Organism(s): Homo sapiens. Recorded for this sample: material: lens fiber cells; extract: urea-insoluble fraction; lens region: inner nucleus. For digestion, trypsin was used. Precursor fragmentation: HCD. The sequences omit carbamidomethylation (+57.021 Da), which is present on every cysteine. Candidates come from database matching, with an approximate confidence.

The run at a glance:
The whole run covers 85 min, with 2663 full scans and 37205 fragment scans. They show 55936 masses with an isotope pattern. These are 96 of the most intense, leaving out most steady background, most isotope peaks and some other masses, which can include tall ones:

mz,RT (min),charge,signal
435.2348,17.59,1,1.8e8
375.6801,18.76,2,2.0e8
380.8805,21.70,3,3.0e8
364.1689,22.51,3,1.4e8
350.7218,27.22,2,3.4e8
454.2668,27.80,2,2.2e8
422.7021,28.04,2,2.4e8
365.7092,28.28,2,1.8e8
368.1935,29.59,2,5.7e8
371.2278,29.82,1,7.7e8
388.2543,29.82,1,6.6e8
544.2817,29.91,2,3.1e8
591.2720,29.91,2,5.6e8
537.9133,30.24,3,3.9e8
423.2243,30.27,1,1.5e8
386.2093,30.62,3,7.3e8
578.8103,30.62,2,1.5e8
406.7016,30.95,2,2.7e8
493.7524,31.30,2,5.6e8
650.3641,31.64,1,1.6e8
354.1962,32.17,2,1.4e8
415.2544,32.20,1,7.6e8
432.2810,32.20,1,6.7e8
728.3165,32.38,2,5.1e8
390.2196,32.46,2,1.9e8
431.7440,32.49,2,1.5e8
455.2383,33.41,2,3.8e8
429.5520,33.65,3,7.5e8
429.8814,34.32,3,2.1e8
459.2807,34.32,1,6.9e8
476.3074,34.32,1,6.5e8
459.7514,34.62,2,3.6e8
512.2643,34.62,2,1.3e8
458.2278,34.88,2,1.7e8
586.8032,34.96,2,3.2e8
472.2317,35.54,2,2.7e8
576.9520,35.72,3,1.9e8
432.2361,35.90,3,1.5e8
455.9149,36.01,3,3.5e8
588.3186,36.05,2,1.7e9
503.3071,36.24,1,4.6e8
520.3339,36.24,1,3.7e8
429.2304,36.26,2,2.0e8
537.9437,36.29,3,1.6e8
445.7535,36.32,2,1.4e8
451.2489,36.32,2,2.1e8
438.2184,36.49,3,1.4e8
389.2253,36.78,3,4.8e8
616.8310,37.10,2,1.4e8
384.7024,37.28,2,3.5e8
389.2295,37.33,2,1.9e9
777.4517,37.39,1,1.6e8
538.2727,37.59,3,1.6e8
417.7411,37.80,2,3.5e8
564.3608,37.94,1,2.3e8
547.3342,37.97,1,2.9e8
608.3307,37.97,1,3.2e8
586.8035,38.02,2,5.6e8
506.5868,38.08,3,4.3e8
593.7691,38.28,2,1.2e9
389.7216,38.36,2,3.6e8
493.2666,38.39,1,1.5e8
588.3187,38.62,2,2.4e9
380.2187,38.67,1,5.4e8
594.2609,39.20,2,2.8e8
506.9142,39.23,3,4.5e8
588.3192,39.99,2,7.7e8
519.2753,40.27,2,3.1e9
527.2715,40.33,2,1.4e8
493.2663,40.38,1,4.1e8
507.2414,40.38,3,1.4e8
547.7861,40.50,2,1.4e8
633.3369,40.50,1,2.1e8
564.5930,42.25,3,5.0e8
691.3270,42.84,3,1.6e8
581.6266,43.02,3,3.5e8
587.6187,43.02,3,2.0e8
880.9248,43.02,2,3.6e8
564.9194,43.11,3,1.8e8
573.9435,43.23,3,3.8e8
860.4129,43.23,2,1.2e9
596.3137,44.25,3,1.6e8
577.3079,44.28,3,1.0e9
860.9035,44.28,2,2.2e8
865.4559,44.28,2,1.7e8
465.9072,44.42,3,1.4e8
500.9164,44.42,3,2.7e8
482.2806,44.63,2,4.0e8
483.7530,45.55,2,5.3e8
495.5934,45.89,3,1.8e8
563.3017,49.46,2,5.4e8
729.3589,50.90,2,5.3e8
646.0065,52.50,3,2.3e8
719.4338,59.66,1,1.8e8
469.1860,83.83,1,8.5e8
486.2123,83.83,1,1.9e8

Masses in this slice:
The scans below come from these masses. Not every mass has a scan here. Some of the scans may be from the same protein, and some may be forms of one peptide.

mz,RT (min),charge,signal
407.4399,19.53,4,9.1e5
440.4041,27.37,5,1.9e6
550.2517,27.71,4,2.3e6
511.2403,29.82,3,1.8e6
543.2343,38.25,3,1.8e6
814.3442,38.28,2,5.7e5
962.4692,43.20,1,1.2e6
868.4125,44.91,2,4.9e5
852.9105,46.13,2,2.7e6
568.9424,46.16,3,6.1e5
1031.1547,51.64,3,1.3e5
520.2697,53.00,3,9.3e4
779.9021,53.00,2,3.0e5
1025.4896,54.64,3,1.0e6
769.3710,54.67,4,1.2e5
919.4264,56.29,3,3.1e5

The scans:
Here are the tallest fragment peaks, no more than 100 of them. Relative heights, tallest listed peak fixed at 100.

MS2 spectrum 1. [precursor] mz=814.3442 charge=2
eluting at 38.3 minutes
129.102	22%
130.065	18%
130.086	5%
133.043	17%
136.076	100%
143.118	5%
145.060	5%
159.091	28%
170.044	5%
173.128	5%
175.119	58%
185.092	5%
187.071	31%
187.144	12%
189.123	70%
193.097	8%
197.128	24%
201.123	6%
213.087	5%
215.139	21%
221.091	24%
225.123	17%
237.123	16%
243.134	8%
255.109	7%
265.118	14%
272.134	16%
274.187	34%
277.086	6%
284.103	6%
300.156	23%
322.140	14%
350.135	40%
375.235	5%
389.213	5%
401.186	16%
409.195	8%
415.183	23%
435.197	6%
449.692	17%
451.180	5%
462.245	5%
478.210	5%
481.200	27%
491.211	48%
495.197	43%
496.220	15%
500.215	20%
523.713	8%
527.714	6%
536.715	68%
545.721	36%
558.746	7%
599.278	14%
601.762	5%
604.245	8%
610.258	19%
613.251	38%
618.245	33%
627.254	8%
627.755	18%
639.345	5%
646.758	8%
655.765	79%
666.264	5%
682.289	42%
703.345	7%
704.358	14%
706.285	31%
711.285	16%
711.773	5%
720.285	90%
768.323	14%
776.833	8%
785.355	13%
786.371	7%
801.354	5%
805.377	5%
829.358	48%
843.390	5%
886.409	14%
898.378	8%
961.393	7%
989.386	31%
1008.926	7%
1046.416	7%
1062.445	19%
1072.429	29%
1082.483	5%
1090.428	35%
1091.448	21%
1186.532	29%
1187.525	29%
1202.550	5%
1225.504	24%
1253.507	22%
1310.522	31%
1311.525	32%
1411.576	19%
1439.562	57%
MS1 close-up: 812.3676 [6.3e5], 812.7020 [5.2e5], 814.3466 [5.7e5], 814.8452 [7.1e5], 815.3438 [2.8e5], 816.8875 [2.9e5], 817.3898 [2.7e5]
Proposed sequence: DRHSGEFCTYGELG, 99%
From: Beta-crystallin A2 (CRYBA2, P53672)
Peak annotations:
imm(Y) 136.08
b12²⁺ 720.29
b11²⁺ 655.77
y2 189.12
b9-H2O²⁺ 536.72
b12 1439.56
b7 829.36
b8²⁺ 495.20
b6 682.29
int(YGE) 350.14
b9²⁺ 545.72
b9 1090.43
b10-H2O²⁺ 618.25
b11+i 1311.53
b11 1310.52
b8 989.39
int(GE) 187.07
b9-H2O 1072.43
int(YG) 221.09
a10 1225.50
b7²⁺ 415.18
y3-H2O 300.16
b10 1253.51
int(EL-CO) 215.14
a12 1411.58
a9 1062.45
int(EL-H2O) 225.12
imm(C(cam)) 133.04
b2 272.13
b12-H2O²⁺ 711.29
int(TY-CO) 237.12
int(TYG) 322.14
int(TY) 265.12
b11-H2O²⁺ 646.76
b13²⁺ 776.83
int(EL) 243.13
b10²⁺ 627.25
int(YG-CO) 193.10
b3 409.20
b2-NH3 255.11
a8 961.39
b12-NH3²⁺ 711.77
b4-H2O 478.21
int(SG) 145.06
int(TYGE) 451.18

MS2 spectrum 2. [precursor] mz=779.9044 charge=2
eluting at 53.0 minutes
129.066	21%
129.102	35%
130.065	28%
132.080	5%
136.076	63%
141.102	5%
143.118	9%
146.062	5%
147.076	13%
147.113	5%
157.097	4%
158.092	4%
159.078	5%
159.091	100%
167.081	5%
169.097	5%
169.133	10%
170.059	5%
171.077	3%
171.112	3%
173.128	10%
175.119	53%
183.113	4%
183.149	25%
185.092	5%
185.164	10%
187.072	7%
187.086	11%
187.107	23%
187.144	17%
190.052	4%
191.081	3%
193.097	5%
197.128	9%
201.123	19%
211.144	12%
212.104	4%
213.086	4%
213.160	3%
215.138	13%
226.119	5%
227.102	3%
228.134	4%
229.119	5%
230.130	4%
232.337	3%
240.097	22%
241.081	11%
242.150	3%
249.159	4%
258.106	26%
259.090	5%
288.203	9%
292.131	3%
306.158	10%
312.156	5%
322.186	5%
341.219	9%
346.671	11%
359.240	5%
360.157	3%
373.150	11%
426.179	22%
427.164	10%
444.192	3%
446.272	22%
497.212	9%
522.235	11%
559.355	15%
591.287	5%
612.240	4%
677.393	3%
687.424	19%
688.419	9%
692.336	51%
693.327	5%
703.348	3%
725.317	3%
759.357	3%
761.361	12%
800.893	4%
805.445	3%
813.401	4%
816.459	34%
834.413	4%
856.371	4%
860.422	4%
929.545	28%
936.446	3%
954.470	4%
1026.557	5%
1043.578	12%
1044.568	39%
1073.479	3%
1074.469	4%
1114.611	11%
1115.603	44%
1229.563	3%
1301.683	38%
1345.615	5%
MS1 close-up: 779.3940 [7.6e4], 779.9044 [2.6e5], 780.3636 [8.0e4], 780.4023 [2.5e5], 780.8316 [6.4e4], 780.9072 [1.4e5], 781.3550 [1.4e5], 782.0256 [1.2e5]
Proposed sequence: EQWAN[+0.9840]LEQLSAIR, 99%
From: Spectrin beta chain, non-erythrocytic 1 (SPTBN1, Q01082)
Peak annotations:
imm(W) 159.09
y1 175.12
y10 1115.60
y9 1044.57
y11 1301.68
y7 816.46
y8 929.55
b2 258.11
b2-H2O 240.10
b3-H2O 426.18
y4 446.27
int(LS) 201.12
y5 559.36
int(WAN[+0.9840]) 373.15
b2-NH3 241.08
b3-NH3 427.16
int(LS-CO) 173.13
b4-H2O 497.21
y2 288.20
int(AN[+0.9840]) 187.07
int(N[+0.9840]L) 229.12
y3 359.24
y9-H2O 1026.56
int(SA) 159.08
b5-H2O 612.24
int(LS-H2O) 183.11
y1-NH3 158.09
b3 444.19
int(QL) 242.15

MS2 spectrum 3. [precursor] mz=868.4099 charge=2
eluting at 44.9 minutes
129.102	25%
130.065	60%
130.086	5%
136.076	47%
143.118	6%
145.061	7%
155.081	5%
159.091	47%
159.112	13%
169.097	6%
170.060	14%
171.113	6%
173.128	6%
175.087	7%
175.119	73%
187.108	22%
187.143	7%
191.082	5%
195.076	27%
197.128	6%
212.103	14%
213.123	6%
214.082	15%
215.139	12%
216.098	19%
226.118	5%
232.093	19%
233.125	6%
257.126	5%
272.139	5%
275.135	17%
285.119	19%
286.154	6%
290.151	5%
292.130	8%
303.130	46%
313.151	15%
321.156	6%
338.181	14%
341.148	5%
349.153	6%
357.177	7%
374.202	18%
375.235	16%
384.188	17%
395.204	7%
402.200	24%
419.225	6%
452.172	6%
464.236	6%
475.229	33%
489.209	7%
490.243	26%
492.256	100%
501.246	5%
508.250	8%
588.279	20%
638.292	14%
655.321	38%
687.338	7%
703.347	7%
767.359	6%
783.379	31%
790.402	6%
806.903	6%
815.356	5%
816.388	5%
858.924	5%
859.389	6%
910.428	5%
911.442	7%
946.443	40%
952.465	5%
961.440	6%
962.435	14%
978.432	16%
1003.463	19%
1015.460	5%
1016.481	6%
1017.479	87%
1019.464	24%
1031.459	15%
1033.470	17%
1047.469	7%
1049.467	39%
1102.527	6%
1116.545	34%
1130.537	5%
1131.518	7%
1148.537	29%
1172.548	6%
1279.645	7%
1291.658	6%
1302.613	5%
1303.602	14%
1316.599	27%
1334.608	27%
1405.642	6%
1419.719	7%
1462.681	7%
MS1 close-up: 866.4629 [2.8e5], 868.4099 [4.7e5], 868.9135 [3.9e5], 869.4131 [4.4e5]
Proposed sequence: no peptide assigned

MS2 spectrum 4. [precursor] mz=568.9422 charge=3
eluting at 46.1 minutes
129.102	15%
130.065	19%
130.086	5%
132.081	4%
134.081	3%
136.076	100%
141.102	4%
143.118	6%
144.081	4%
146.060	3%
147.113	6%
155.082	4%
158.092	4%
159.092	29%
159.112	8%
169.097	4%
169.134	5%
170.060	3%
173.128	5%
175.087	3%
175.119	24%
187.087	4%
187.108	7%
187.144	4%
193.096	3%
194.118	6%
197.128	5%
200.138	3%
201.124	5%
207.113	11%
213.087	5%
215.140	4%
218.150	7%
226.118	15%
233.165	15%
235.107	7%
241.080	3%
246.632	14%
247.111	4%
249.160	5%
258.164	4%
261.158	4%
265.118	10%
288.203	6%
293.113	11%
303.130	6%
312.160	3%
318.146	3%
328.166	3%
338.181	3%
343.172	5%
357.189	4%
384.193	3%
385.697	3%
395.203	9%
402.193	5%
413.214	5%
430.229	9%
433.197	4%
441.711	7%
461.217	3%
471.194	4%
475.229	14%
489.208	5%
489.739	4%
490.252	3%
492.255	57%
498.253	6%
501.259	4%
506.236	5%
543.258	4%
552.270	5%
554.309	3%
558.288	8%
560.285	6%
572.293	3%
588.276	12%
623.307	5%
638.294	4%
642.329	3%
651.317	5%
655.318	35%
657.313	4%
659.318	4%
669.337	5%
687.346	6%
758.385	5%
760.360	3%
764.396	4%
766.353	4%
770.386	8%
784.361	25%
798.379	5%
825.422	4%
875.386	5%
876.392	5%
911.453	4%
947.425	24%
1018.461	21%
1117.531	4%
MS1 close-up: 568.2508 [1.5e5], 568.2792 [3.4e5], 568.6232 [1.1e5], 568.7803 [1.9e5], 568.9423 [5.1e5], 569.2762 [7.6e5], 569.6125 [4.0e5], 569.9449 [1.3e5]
Proposed sequence: VSSGAWVAYQ[+0.9840]YPGYR, 99%
From: Beta-crystallin A2 (CRYBA2, P53672)
Peak annotations:
imm(Y) 136.08
y4 492.26
y5 655.32
imm(W) 159.09
y6 784.36
y1 175.12
y7 947.43
y8 1018.46
y4-NH3 475.23
y4²⁺ 246.63
b6 588.28
int(AY-CO) 207.11
int(YQ[+0.9840]) 293.11
int(YQ[+0.9840]-CO) 265.12
y3 395.20
a2 159.11
int(AY) 235.11
b2 187.11
b7 687.35
a6 560.29
int(SSGA) 303.13
b8 758.39
b5 402.19
b7-H2O 669.34
int(PG) 155.08
y1-NH3 158.09
y9 1117.53
y5-NH3 638.29
int(AWV) 357.19
b2-H2O 169.10
int(YPG) 318.15
y2 338.18
y5²⁺ 328.17

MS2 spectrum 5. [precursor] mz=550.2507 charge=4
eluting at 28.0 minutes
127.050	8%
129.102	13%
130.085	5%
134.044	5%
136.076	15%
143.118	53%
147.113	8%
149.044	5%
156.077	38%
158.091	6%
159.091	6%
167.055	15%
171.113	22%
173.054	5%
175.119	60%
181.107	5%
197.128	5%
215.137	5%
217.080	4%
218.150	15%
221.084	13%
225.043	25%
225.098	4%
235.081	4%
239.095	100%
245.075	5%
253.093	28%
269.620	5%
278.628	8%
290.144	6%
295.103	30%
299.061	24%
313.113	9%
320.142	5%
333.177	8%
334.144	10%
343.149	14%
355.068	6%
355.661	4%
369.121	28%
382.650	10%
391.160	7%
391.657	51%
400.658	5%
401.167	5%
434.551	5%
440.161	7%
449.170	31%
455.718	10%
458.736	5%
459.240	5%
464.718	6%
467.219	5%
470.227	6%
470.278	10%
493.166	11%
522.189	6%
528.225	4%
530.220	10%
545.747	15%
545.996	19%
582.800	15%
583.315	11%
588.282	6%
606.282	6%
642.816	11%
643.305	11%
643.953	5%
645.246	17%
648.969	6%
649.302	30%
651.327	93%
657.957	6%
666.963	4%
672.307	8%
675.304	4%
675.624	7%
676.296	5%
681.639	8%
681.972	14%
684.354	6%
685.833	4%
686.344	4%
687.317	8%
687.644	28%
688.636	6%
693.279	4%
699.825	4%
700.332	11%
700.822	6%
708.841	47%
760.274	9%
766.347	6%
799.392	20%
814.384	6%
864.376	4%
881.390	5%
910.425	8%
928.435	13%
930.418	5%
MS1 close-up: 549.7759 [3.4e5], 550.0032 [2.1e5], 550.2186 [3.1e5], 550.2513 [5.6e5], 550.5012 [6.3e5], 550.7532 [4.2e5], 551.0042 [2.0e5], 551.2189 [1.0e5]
Proposed sequence: HN[+0.9840]ERQ[+0.9840]DDHGYISREFHR, 95%
From: Alpha-crystallin A chain (CRYAA, P02489)
Peak annotations:
y10²⁺ 651.33
y1 175.12
b6²⁺ 391.66
y11²⁺ 708.84
b7²⁺ 449.17
y15³⁺ 649.30
y16³⁺ 687.64
b2 253.09
parent-NH3⁴⁺ 546.00
imm(Y) 136.08
y9²⁺ 582.80
parent-H2O⁴⁺ 545.75
y10-NH3²⁺ 642.82
y11-NH3²⁺ 700.33
int(N[+0.9840]ERQ[+0.9840]) 530.22
b5²⁺ 334.14
b6-H2O²⁺ 382.65
b2²⁺ 127.05
b7-H2O²⁺ 440.16
y1-NH3 158.09
y4 588.28
y14³⁺ 606.28
y6-NH3 814.38
y12²⁺ 766.35
y3 459.24
y10³⁺ 434.55
b4²⁺ 269.62
int(N[+0.9840]E) 245.08
y11-H2O²⁺ 699.83
b16³⁺ 675.30
int(N[+0.9840]E-CO) 217.08
b2-H2O 235.08
a2 225.10

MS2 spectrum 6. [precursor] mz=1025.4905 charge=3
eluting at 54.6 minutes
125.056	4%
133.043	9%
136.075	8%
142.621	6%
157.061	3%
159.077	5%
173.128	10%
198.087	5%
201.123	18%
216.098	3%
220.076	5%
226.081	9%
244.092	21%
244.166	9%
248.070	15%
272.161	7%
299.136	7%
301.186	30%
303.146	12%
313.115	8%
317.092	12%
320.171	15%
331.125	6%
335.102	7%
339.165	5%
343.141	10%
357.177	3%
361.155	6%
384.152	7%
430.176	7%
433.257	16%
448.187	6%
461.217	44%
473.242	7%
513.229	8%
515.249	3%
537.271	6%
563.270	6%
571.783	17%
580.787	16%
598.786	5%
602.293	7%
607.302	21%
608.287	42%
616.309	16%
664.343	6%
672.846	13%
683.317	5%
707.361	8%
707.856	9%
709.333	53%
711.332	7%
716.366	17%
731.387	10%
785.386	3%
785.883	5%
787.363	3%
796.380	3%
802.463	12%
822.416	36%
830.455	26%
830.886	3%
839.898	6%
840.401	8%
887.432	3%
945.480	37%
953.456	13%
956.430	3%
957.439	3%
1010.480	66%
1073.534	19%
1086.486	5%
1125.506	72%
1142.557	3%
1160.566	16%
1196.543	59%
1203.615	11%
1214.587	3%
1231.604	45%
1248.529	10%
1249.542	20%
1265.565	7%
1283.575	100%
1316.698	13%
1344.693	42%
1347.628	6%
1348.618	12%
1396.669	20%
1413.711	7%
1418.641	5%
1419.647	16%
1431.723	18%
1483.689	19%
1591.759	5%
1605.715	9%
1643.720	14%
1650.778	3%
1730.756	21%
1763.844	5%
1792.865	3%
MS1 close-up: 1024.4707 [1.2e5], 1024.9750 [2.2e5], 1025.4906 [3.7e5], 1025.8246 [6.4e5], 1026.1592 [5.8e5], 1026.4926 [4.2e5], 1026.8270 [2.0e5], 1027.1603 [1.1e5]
Proposed sequence: YRLPSNVDQSALSCSLSADGMLTFCGPK, 99%
From: Alpha-crystallin A chain (CRYAA, P02489)
Peak annotations:
y12 1283.58
y10 1125.51
y9 1010.48
y11 1196.54
y6 709.33
b11 1231.60
y4 461.22
y5 608.29
b12 1344.69
b8 945.48
y7 822.42
y3 301.19
b7 830.46
b11-H2O²⁺ 607.30
int(DQ) 244.09
y16 1730.76
y13 1396.67
b9 1073.53
y14 1483.69
b13 1431.72
int(LS) 201.12
b10-H2O²⁺ 571.78
b13²⁺ 716.37
b10²⁺ 580.79
b11²⁺ 616.31
b3 433.26
b10 1160.57
b2 320.17
int(SC) 248.07
y15 1643.72
a12 1316.70
y8 953.46
b12²⁺ 672.85
b2-NH3 303.15
int(SCS-H2O) 317.09
a11 1203.62
b6 731.39
int(LS-CO) 173.13
int(LSC-H2O) 343.14
imm(C(cam)) 133.04
b13-NH3²⁺ 707.86
y2 244.17
int(DQS-H2O) 313.12
imm(Y) 136.08
int(PSNVD) 513.23
b15²⁺+i 840.40
b13-H2O²⁺ 707.36
int(SCS) 335.10
y12-H2O 1265.57
int(SAL) 272.16
int(PSN) 299.14
b8²⁺ 473.24
b13-H2O 1413.71
int(DQS) 331.13
b15²⁺ 839.90
int(LSC) 361.16
int(LSCS) 448.19
b9²⁺ 537.27
b12-NH3²⁺ 664.34
int(SA) 159.08
int(QS-H2O) 198.09
int(SC-CO) 220.08
b14 1591.76
b14²⁺ 796.38
b10-H2O 1142.56
b11-NH3 1214.59
b15-H2O²⁺ 830.89
int(QS) 216.10
b16-H2O²⁺ 887.43

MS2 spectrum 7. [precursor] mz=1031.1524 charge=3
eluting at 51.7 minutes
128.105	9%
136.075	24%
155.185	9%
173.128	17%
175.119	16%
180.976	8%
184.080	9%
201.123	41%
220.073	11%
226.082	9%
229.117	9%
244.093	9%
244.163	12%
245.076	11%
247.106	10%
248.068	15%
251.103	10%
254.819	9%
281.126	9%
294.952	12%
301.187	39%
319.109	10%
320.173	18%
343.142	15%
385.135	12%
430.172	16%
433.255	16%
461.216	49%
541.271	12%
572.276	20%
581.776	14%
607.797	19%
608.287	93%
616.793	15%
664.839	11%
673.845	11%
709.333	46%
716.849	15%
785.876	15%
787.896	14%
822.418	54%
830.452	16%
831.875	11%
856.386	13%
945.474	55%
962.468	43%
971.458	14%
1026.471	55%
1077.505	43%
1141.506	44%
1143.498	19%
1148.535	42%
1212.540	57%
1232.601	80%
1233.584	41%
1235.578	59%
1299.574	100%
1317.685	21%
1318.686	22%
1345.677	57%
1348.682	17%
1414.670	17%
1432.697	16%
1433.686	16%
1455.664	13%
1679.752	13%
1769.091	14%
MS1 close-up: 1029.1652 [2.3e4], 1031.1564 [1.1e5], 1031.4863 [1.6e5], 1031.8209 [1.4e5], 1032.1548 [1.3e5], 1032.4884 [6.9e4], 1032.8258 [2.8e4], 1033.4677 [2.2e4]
Relative to scan 6, this peptide measures about 16.99 Da heavier. Recurring here: that scan's b7, b8, y2, y3, y4, y5, y6 and y7.
Proposed sequence: YRLPSNVDQ[+0.9840]SALSCSLSADGM[+15.9949]LTFCGPK, 95%
From: Alpha-crystallin A chain (CRYAA, P02489)
Peak annotations:
y12 1299.57
y5 608.29
b11 1232.60
y12-CH4SO 1235.58
y11 1212.54
b12 1345.68
y9 1026.47
b8 945.47
y7 822.42
y4 461.22
y6 709.33
y10 1141.51
y10-CH4SO 1077.51
y11-CH4SO 1148.54
int(LS) 201.12
b23-H2O²⁺ 1233.58
y3 301.19
imm(Y) 136.08
a12+i 1318.69
a12 1317.69
b10-H2O²⁺ 572.28
b11-H2O²⁺ 607.80
b2 320.17
b13-H2O 1414.67
int(LS-CO) 173.13
b7 830.45
b3 433.26
b13 1432.70
int(SC) 248.07
b13²⁺ 716.85
b11²⁺ 616.79
b15 1679.75
y27-H2O²⁺ 1455.66
y2 244.16
b15-NH3²⁺ 831.88
int(SC-CO) 220.07
int(DQ[+0.9840]) 245.08
b12-NH3²⁺ 664.84
int(ADG) 244.09

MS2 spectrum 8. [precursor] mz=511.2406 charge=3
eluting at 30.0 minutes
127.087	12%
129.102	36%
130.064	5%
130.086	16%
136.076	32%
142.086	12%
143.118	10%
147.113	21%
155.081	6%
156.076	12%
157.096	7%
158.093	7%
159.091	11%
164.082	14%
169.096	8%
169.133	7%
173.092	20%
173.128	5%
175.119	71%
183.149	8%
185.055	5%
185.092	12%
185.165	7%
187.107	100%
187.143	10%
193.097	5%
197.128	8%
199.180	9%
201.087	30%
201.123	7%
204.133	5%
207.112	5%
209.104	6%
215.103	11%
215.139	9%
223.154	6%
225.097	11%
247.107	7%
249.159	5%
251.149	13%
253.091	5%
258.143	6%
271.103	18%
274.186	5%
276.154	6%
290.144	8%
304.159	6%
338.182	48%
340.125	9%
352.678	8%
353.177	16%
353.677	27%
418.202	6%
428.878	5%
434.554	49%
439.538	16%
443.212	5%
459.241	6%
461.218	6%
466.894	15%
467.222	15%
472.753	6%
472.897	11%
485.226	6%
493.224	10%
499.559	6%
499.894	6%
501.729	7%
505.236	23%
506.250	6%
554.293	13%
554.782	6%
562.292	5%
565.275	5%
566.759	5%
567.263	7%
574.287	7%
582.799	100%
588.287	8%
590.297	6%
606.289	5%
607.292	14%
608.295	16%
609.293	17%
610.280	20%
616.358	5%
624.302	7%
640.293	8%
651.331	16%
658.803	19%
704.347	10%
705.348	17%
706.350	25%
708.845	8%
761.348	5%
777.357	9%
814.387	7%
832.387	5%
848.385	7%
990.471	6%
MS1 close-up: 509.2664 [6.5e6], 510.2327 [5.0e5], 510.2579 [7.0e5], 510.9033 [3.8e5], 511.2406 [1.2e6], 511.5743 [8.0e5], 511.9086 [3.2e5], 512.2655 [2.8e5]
Relative to scan 5, the neutral mass is about 666.27 Da lighter. Recurring here: scan 5's y1, y3, y4, y9²⁺, y10²⁺, y10³⁺ and y11²⁺.
Proposed sequence: DDHGYISREFHR, 99%
From: Alpha-crystallin A chain (CRYAA, P02489)
Peak annotations:
y9²⁺ 582.80
y1 175.12
y10³⁺ 434.55
imm(Y) 136.08
parent-H2O³⁺ 505.24
y10²⁺ 651.33
y8²⁺ 554.29
y11³⁺ 472.90
a3 340.13
y4 588.29
y11²⁺ 708.85
y9-NH3²⁺ 574.29
y1-NH3 158.09
y6-NH3 814.39
y7²⁺ 472.75
y3 459.24

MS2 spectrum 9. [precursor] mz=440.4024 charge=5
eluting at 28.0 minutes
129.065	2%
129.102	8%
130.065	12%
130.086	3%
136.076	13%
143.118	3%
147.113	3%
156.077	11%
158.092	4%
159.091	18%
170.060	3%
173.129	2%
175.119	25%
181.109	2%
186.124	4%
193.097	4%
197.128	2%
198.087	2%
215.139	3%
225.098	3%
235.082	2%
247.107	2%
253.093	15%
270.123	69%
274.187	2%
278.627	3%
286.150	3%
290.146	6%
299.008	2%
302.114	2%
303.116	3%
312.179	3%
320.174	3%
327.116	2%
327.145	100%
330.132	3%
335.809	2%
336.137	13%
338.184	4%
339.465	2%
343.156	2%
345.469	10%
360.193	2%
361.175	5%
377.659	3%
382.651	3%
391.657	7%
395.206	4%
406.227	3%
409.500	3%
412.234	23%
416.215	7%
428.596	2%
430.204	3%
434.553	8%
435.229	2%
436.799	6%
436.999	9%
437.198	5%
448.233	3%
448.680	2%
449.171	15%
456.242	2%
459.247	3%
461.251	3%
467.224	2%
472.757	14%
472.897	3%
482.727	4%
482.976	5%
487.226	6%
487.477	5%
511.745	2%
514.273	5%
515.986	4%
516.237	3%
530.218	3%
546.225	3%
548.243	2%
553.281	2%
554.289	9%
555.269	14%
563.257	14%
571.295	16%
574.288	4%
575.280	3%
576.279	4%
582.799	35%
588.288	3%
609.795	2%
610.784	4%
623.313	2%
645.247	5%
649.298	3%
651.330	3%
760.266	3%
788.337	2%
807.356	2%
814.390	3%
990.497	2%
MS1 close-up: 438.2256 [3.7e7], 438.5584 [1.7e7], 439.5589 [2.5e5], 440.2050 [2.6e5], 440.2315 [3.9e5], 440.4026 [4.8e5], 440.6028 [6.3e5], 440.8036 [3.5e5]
The same neutral mass as scan 5, at another charge and at about the same time. The peaks in common include scan 5's b7²⁺, y1, y3, y4, y9²⁺, y10²⁺, y10³⁺ and y15³⁺.
Proposed sequence: HN[+0.9840]ERQ[+0.9840]DDHGYISREFHR, 95%
From: Alpha-crystallin A chain (CRYAA, P02489)
Peak annotations:
y9²⁺ 582.80
y1 175.12
b2 253.09
b7²⁺ 449.17
y7²⁺ 472.76
imm(Y) 136.08
b8³⁺ 345.47
y8²⁺ 554.29
parent-NH3⁵⁺ 437.00
y10³⁺ 434.55
b6²⁺ 391.66
y6²⁺ 416.22
parent-H2O⁵⁺ 436.80
parent-NH3⁵⁺+i 437.20
y1-NH3 158.09
y9-NH3²⁺ 574.29
y10²⁺ 651.33
int(N[+0.9840]ERQ[+0.9840]) 530.22
y11³⁺ 472.90
y2 312.18
y15³⁺ 649.30
b6-H2O²⁺ 382.65
y3 459.25
y6-NH3 814.39
a2 225.10
y4 588.29
b2-H2O 235.08

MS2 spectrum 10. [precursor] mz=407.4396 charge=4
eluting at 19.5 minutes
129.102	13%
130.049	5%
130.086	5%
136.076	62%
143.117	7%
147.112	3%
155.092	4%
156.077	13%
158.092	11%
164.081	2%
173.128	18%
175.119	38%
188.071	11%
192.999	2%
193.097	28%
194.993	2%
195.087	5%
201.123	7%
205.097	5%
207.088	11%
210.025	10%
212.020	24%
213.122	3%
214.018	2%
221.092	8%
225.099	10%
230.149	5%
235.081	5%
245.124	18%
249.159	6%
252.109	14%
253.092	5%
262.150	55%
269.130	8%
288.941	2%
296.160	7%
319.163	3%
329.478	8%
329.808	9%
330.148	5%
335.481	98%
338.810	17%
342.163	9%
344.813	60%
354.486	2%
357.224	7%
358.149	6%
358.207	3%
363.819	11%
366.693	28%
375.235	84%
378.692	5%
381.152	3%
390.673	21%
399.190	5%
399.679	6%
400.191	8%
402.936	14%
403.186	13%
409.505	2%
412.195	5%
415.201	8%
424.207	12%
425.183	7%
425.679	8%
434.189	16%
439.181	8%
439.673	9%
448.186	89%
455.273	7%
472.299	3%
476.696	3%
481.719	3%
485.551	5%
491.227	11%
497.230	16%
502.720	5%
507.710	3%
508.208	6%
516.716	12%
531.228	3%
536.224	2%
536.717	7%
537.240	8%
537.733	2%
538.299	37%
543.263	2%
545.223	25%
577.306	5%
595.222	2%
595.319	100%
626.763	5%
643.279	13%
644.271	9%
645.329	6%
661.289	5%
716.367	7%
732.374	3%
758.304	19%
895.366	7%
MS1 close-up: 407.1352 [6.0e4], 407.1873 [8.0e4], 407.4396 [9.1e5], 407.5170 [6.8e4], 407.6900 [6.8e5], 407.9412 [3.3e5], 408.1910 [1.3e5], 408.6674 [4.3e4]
Proposed sequence: HNERQDDHGYISR, 99%
From: Alpha-crystallin A chain (CRYAA, P02489)
Peak annotations:
y5 595.32
b7²⁺ 448.19
y3 375.24
imm(Y) 136.08
b8³⁺ 344.81
y2 262.15
y1 175.12
y4 538.30
int(GY-CO) 193.10
y6²⁺ 366.69
b9²⁺ 545.22
b6²⁺ 390.67
int(IS-CO) 173.13
y2-NH3 245.12
y12³⁺ 497.23
b2 252.11
parent-H2O⁴⁺ 402.94
parent-NH3⁴⁺ 403.19
b8²⁺ 516.72
y7²⁺ 424.21
b9³⁺ 363.82
y1-NH3 158.09
int(DH-CO) 225.10
b7-NH3²⁺ 439.67
y7-H2O²⁺ 415.20
y9-NH3²⁺ 537.24
int(NER) 400.19
b4²⁺ 269.13
int(GY) 221.09
b7-H2O²⁺ 439.18
b9-NH3²⁺ 536.72
int(IS) 201.12
y3-H2O 357.22
b7 895.37
int(HGY) 358.15
int(HG) 195.09
b10²⁺ 626.76
b2-NH3 235.08
y5-H2O 577.31
int(DH) 253.09
y3-NH3 358.21
b8-H2O²⁺ 507.71
y6 732.37
y8²⁺ 481.72
b3 381.15
b9-H2O²⁺ 536.22

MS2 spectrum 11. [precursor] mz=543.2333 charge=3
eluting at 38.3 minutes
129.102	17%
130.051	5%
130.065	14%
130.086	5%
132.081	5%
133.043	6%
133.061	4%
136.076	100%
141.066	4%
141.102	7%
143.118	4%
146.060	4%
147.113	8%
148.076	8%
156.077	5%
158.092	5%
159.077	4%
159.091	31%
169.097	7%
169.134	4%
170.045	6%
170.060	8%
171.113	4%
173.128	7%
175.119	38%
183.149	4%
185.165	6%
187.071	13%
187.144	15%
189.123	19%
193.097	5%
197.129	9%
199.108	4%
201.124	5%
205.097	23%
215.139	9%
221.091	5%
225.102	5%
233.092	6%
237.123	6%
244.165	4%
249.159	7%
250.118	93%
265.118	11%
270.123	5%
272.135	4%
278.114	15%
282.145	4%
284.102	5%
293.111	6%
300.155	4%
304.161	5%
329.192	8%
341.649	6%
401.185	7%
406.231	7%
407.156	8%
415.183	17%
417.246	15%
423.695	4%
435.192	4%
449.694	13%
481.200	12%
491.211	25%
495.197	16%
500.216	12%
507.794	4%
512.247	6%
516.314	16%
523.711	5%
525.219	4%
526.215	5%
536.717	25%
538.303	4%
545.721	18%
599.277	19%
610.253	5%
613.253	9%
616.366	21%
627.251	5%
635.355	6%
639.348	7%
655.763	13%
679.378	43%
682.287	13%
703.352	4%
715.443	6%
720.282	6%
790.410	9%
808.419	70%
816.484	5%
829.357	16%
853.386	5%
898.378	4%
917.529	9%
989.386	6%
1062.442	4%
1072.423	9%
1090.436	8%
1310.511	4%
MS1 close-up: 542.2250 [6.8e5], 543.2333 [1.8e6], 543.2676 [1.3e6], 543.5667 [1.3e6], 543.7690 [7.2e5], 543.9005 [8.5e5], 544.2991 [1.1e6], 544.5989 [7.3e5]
The same neutral mass as scan 1, at another charge and at about the same time. The peaks in common include scan 1's b8²⁺, b9, b9²⁺, b10²⁺, b11, b11²⁺, b12²⁺ and y2.
Proposed sequence: DRHSGEFCTYGELG, 99%
From: Beta-crystallin A2 (CRYBA2, P53672)
Peak annotations:
imm(Y) 136.08
b9-H2O²⁺ 536.72
b3²⁺ 205.10
y2 189.12
b9²⁺ 545.72
b7²⁺ 415.18
b7 829.36
b8²⁺ 495.20
b6 682.29
b11²⁺ 655.76
b9-H2O 1072.42
b9 1090.44
imm(C(cam)) 133.04
b6²⁺ 341.65
b12²⁺ 720.28
b8 989.39
b10²⁺ 627.25
y3-H2O 300.16
b2 272.14
y2-H2O 171.11
b11 1310.51
a9 1062.44

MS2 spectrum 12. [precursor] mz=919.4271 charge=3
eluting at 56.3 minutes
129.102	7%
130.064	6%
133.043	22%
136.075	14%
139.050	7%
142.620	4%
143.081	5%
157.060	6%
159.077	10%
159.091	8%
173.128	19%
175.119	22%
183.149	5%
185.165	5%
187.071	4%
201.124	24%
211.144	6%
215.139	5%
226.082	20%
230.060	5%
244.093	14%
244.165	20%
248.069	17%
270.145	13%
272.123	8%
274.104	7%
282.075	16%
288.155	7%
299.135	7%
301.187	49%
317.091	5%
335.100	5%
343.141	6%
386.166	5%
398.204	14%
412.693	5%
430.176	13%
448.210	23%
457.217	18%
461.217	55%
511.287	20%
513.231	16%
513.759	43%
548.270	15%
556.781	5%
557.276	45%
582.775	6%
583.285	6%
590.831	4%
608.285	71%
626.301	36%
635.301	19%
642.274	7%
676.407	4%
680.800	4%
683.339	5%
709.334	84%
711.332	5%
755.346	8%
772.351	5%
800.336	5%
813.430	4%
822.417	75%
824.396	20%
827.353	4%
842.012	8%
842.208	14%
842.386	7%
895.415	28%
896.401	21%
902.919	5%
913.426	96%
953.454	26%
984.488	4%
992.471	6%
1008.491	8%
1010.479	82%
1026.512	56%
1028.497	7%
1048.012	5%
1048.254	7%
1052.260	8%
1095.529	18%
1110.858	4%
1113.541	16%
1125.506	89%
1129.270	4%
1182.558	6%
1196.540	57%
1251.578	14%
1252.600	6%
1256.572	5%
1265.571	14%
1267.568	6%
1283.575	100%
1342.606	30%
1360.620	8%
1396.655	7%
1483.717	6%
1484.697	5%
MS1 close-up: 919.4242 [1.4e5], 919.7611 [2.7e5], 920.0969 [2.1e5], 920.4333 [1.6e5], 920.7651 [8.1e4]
Compared with scan 6, this peptide measures about 318.19 Da lighter. Shared peaks include scan 6's y6, y7, y8, y9, y10, y11, y12 and y13. Shifted by that mass: that scan's b10 to 842.39 (b8 here), b11 to 913.43 (b9 here), b12 to 1026.51 (b10 here), b13 to 1113.54 (b11 here).
Proposed sequence: LPSNVDQ[+0.9840]SALSCSLSADGMLTFCGPK, 90%
From: Alpha-crystallin A chain (CRYAA, P02489)
Peak annotations:
y12 1283.58
b9 913.43
y10 1125.51
y6 709.33
y9 1010.48
y7 822.42
y5 608.29
y11 1196.54
b10 1026.51
y4 461.22
y3 301.19
b9-H2O 895.42
y8 953.45
int(LS) 201.12
imm(C(cam)) 133.04
b9-NH3 896.40
b5 511.29
y2 244.17
int(LS-CO) 173.13
b11-H2O 1095.53
int(SC) 248.07
int(PSNVD) 513.23
b11 1113.54
int(PSNV) 398.20
int(ADG) 244.09
y12-H2O 1265.57
int(SLS-H2O) 270.15
int(SA) 159.08
b10-H2O 1008.49
y1-H2O 129.10
b8 842.39
int(PSN) 299.14
y13 1396.66
int(SLS) 288.16
int(PSNVDQ[+0.9840]) 642.27
int(SAD) 274.10
y9-H2O 992.47
b2 211.14
int(SCS-H2O) 317.09
a2 183.15
int(SCS) 335.10
int(LT) 215.14
int(SC-H2O) 230.06
int(AD) 187.07

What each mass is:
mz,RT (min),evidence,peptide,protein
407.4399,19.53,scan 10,HNERQDDHGYISR,CRYAA
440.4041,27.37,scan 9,HN[+0.9840]ERQ[+0.9840]DDHGYISREFHR,CRYAA
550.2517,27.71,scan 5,HN[+0.9840]ERQ[+0.9840]DDHGYISREFHR,CRYAA
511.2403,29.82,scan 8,DDHGYISREFHR,CRYAA
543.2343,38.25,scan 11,DRHSGEFCTYGELG,CRYBA2
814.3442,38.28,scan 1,DRHSGEFCTYGELG,CRYBA2
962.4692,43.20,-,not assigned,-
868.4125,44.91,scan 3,not assigned,-
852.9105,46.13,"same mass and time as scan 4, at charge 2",VSSGAWVAYQ[+0.9840]YPGYR,CRYBA2
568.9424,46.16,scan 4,VSSGAWVAYQ[+0.9840]YPGYR,CRYBA2
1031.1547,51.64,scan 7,YRLPSNVDQ[+0.9840]SALSCSLSADGM[+15.9949]LTFCGPK,CRYAA
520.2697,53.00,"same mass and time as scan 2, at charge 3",EQWAN[+0.9840]LEQLSAIR,SPTBN1
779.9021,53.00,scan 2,EQWAN[+0.9840]LEQLSAIR,SPTBN1
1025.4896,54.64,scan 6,YRLPSNVDQSALSCSLSADGMLTFCGPK,CRYAA
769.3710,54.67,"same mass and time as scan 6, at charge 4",YRLPSNVDQSALSCSLSADGMLTFCGPK,CRYAA
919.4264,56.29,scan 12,LPSNVDQ[+0.9840]SALSCSLSADGMLTFCGPK,CRYAA

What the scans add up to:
- Scans 1, 4 and 11: 2 peptides of Beta-crystallin A2 (CRYBA2, P53672). These scans cover residues 145-159 and 168-181 of its 197 residues.
- Scans 5, 6, 7, 8, 9, 10 and 12: 5 peptides of Alpha-crystallin A chain (CRYAA, P02489). These scans cover residues 100-116 and 118-145 of its 173 residues.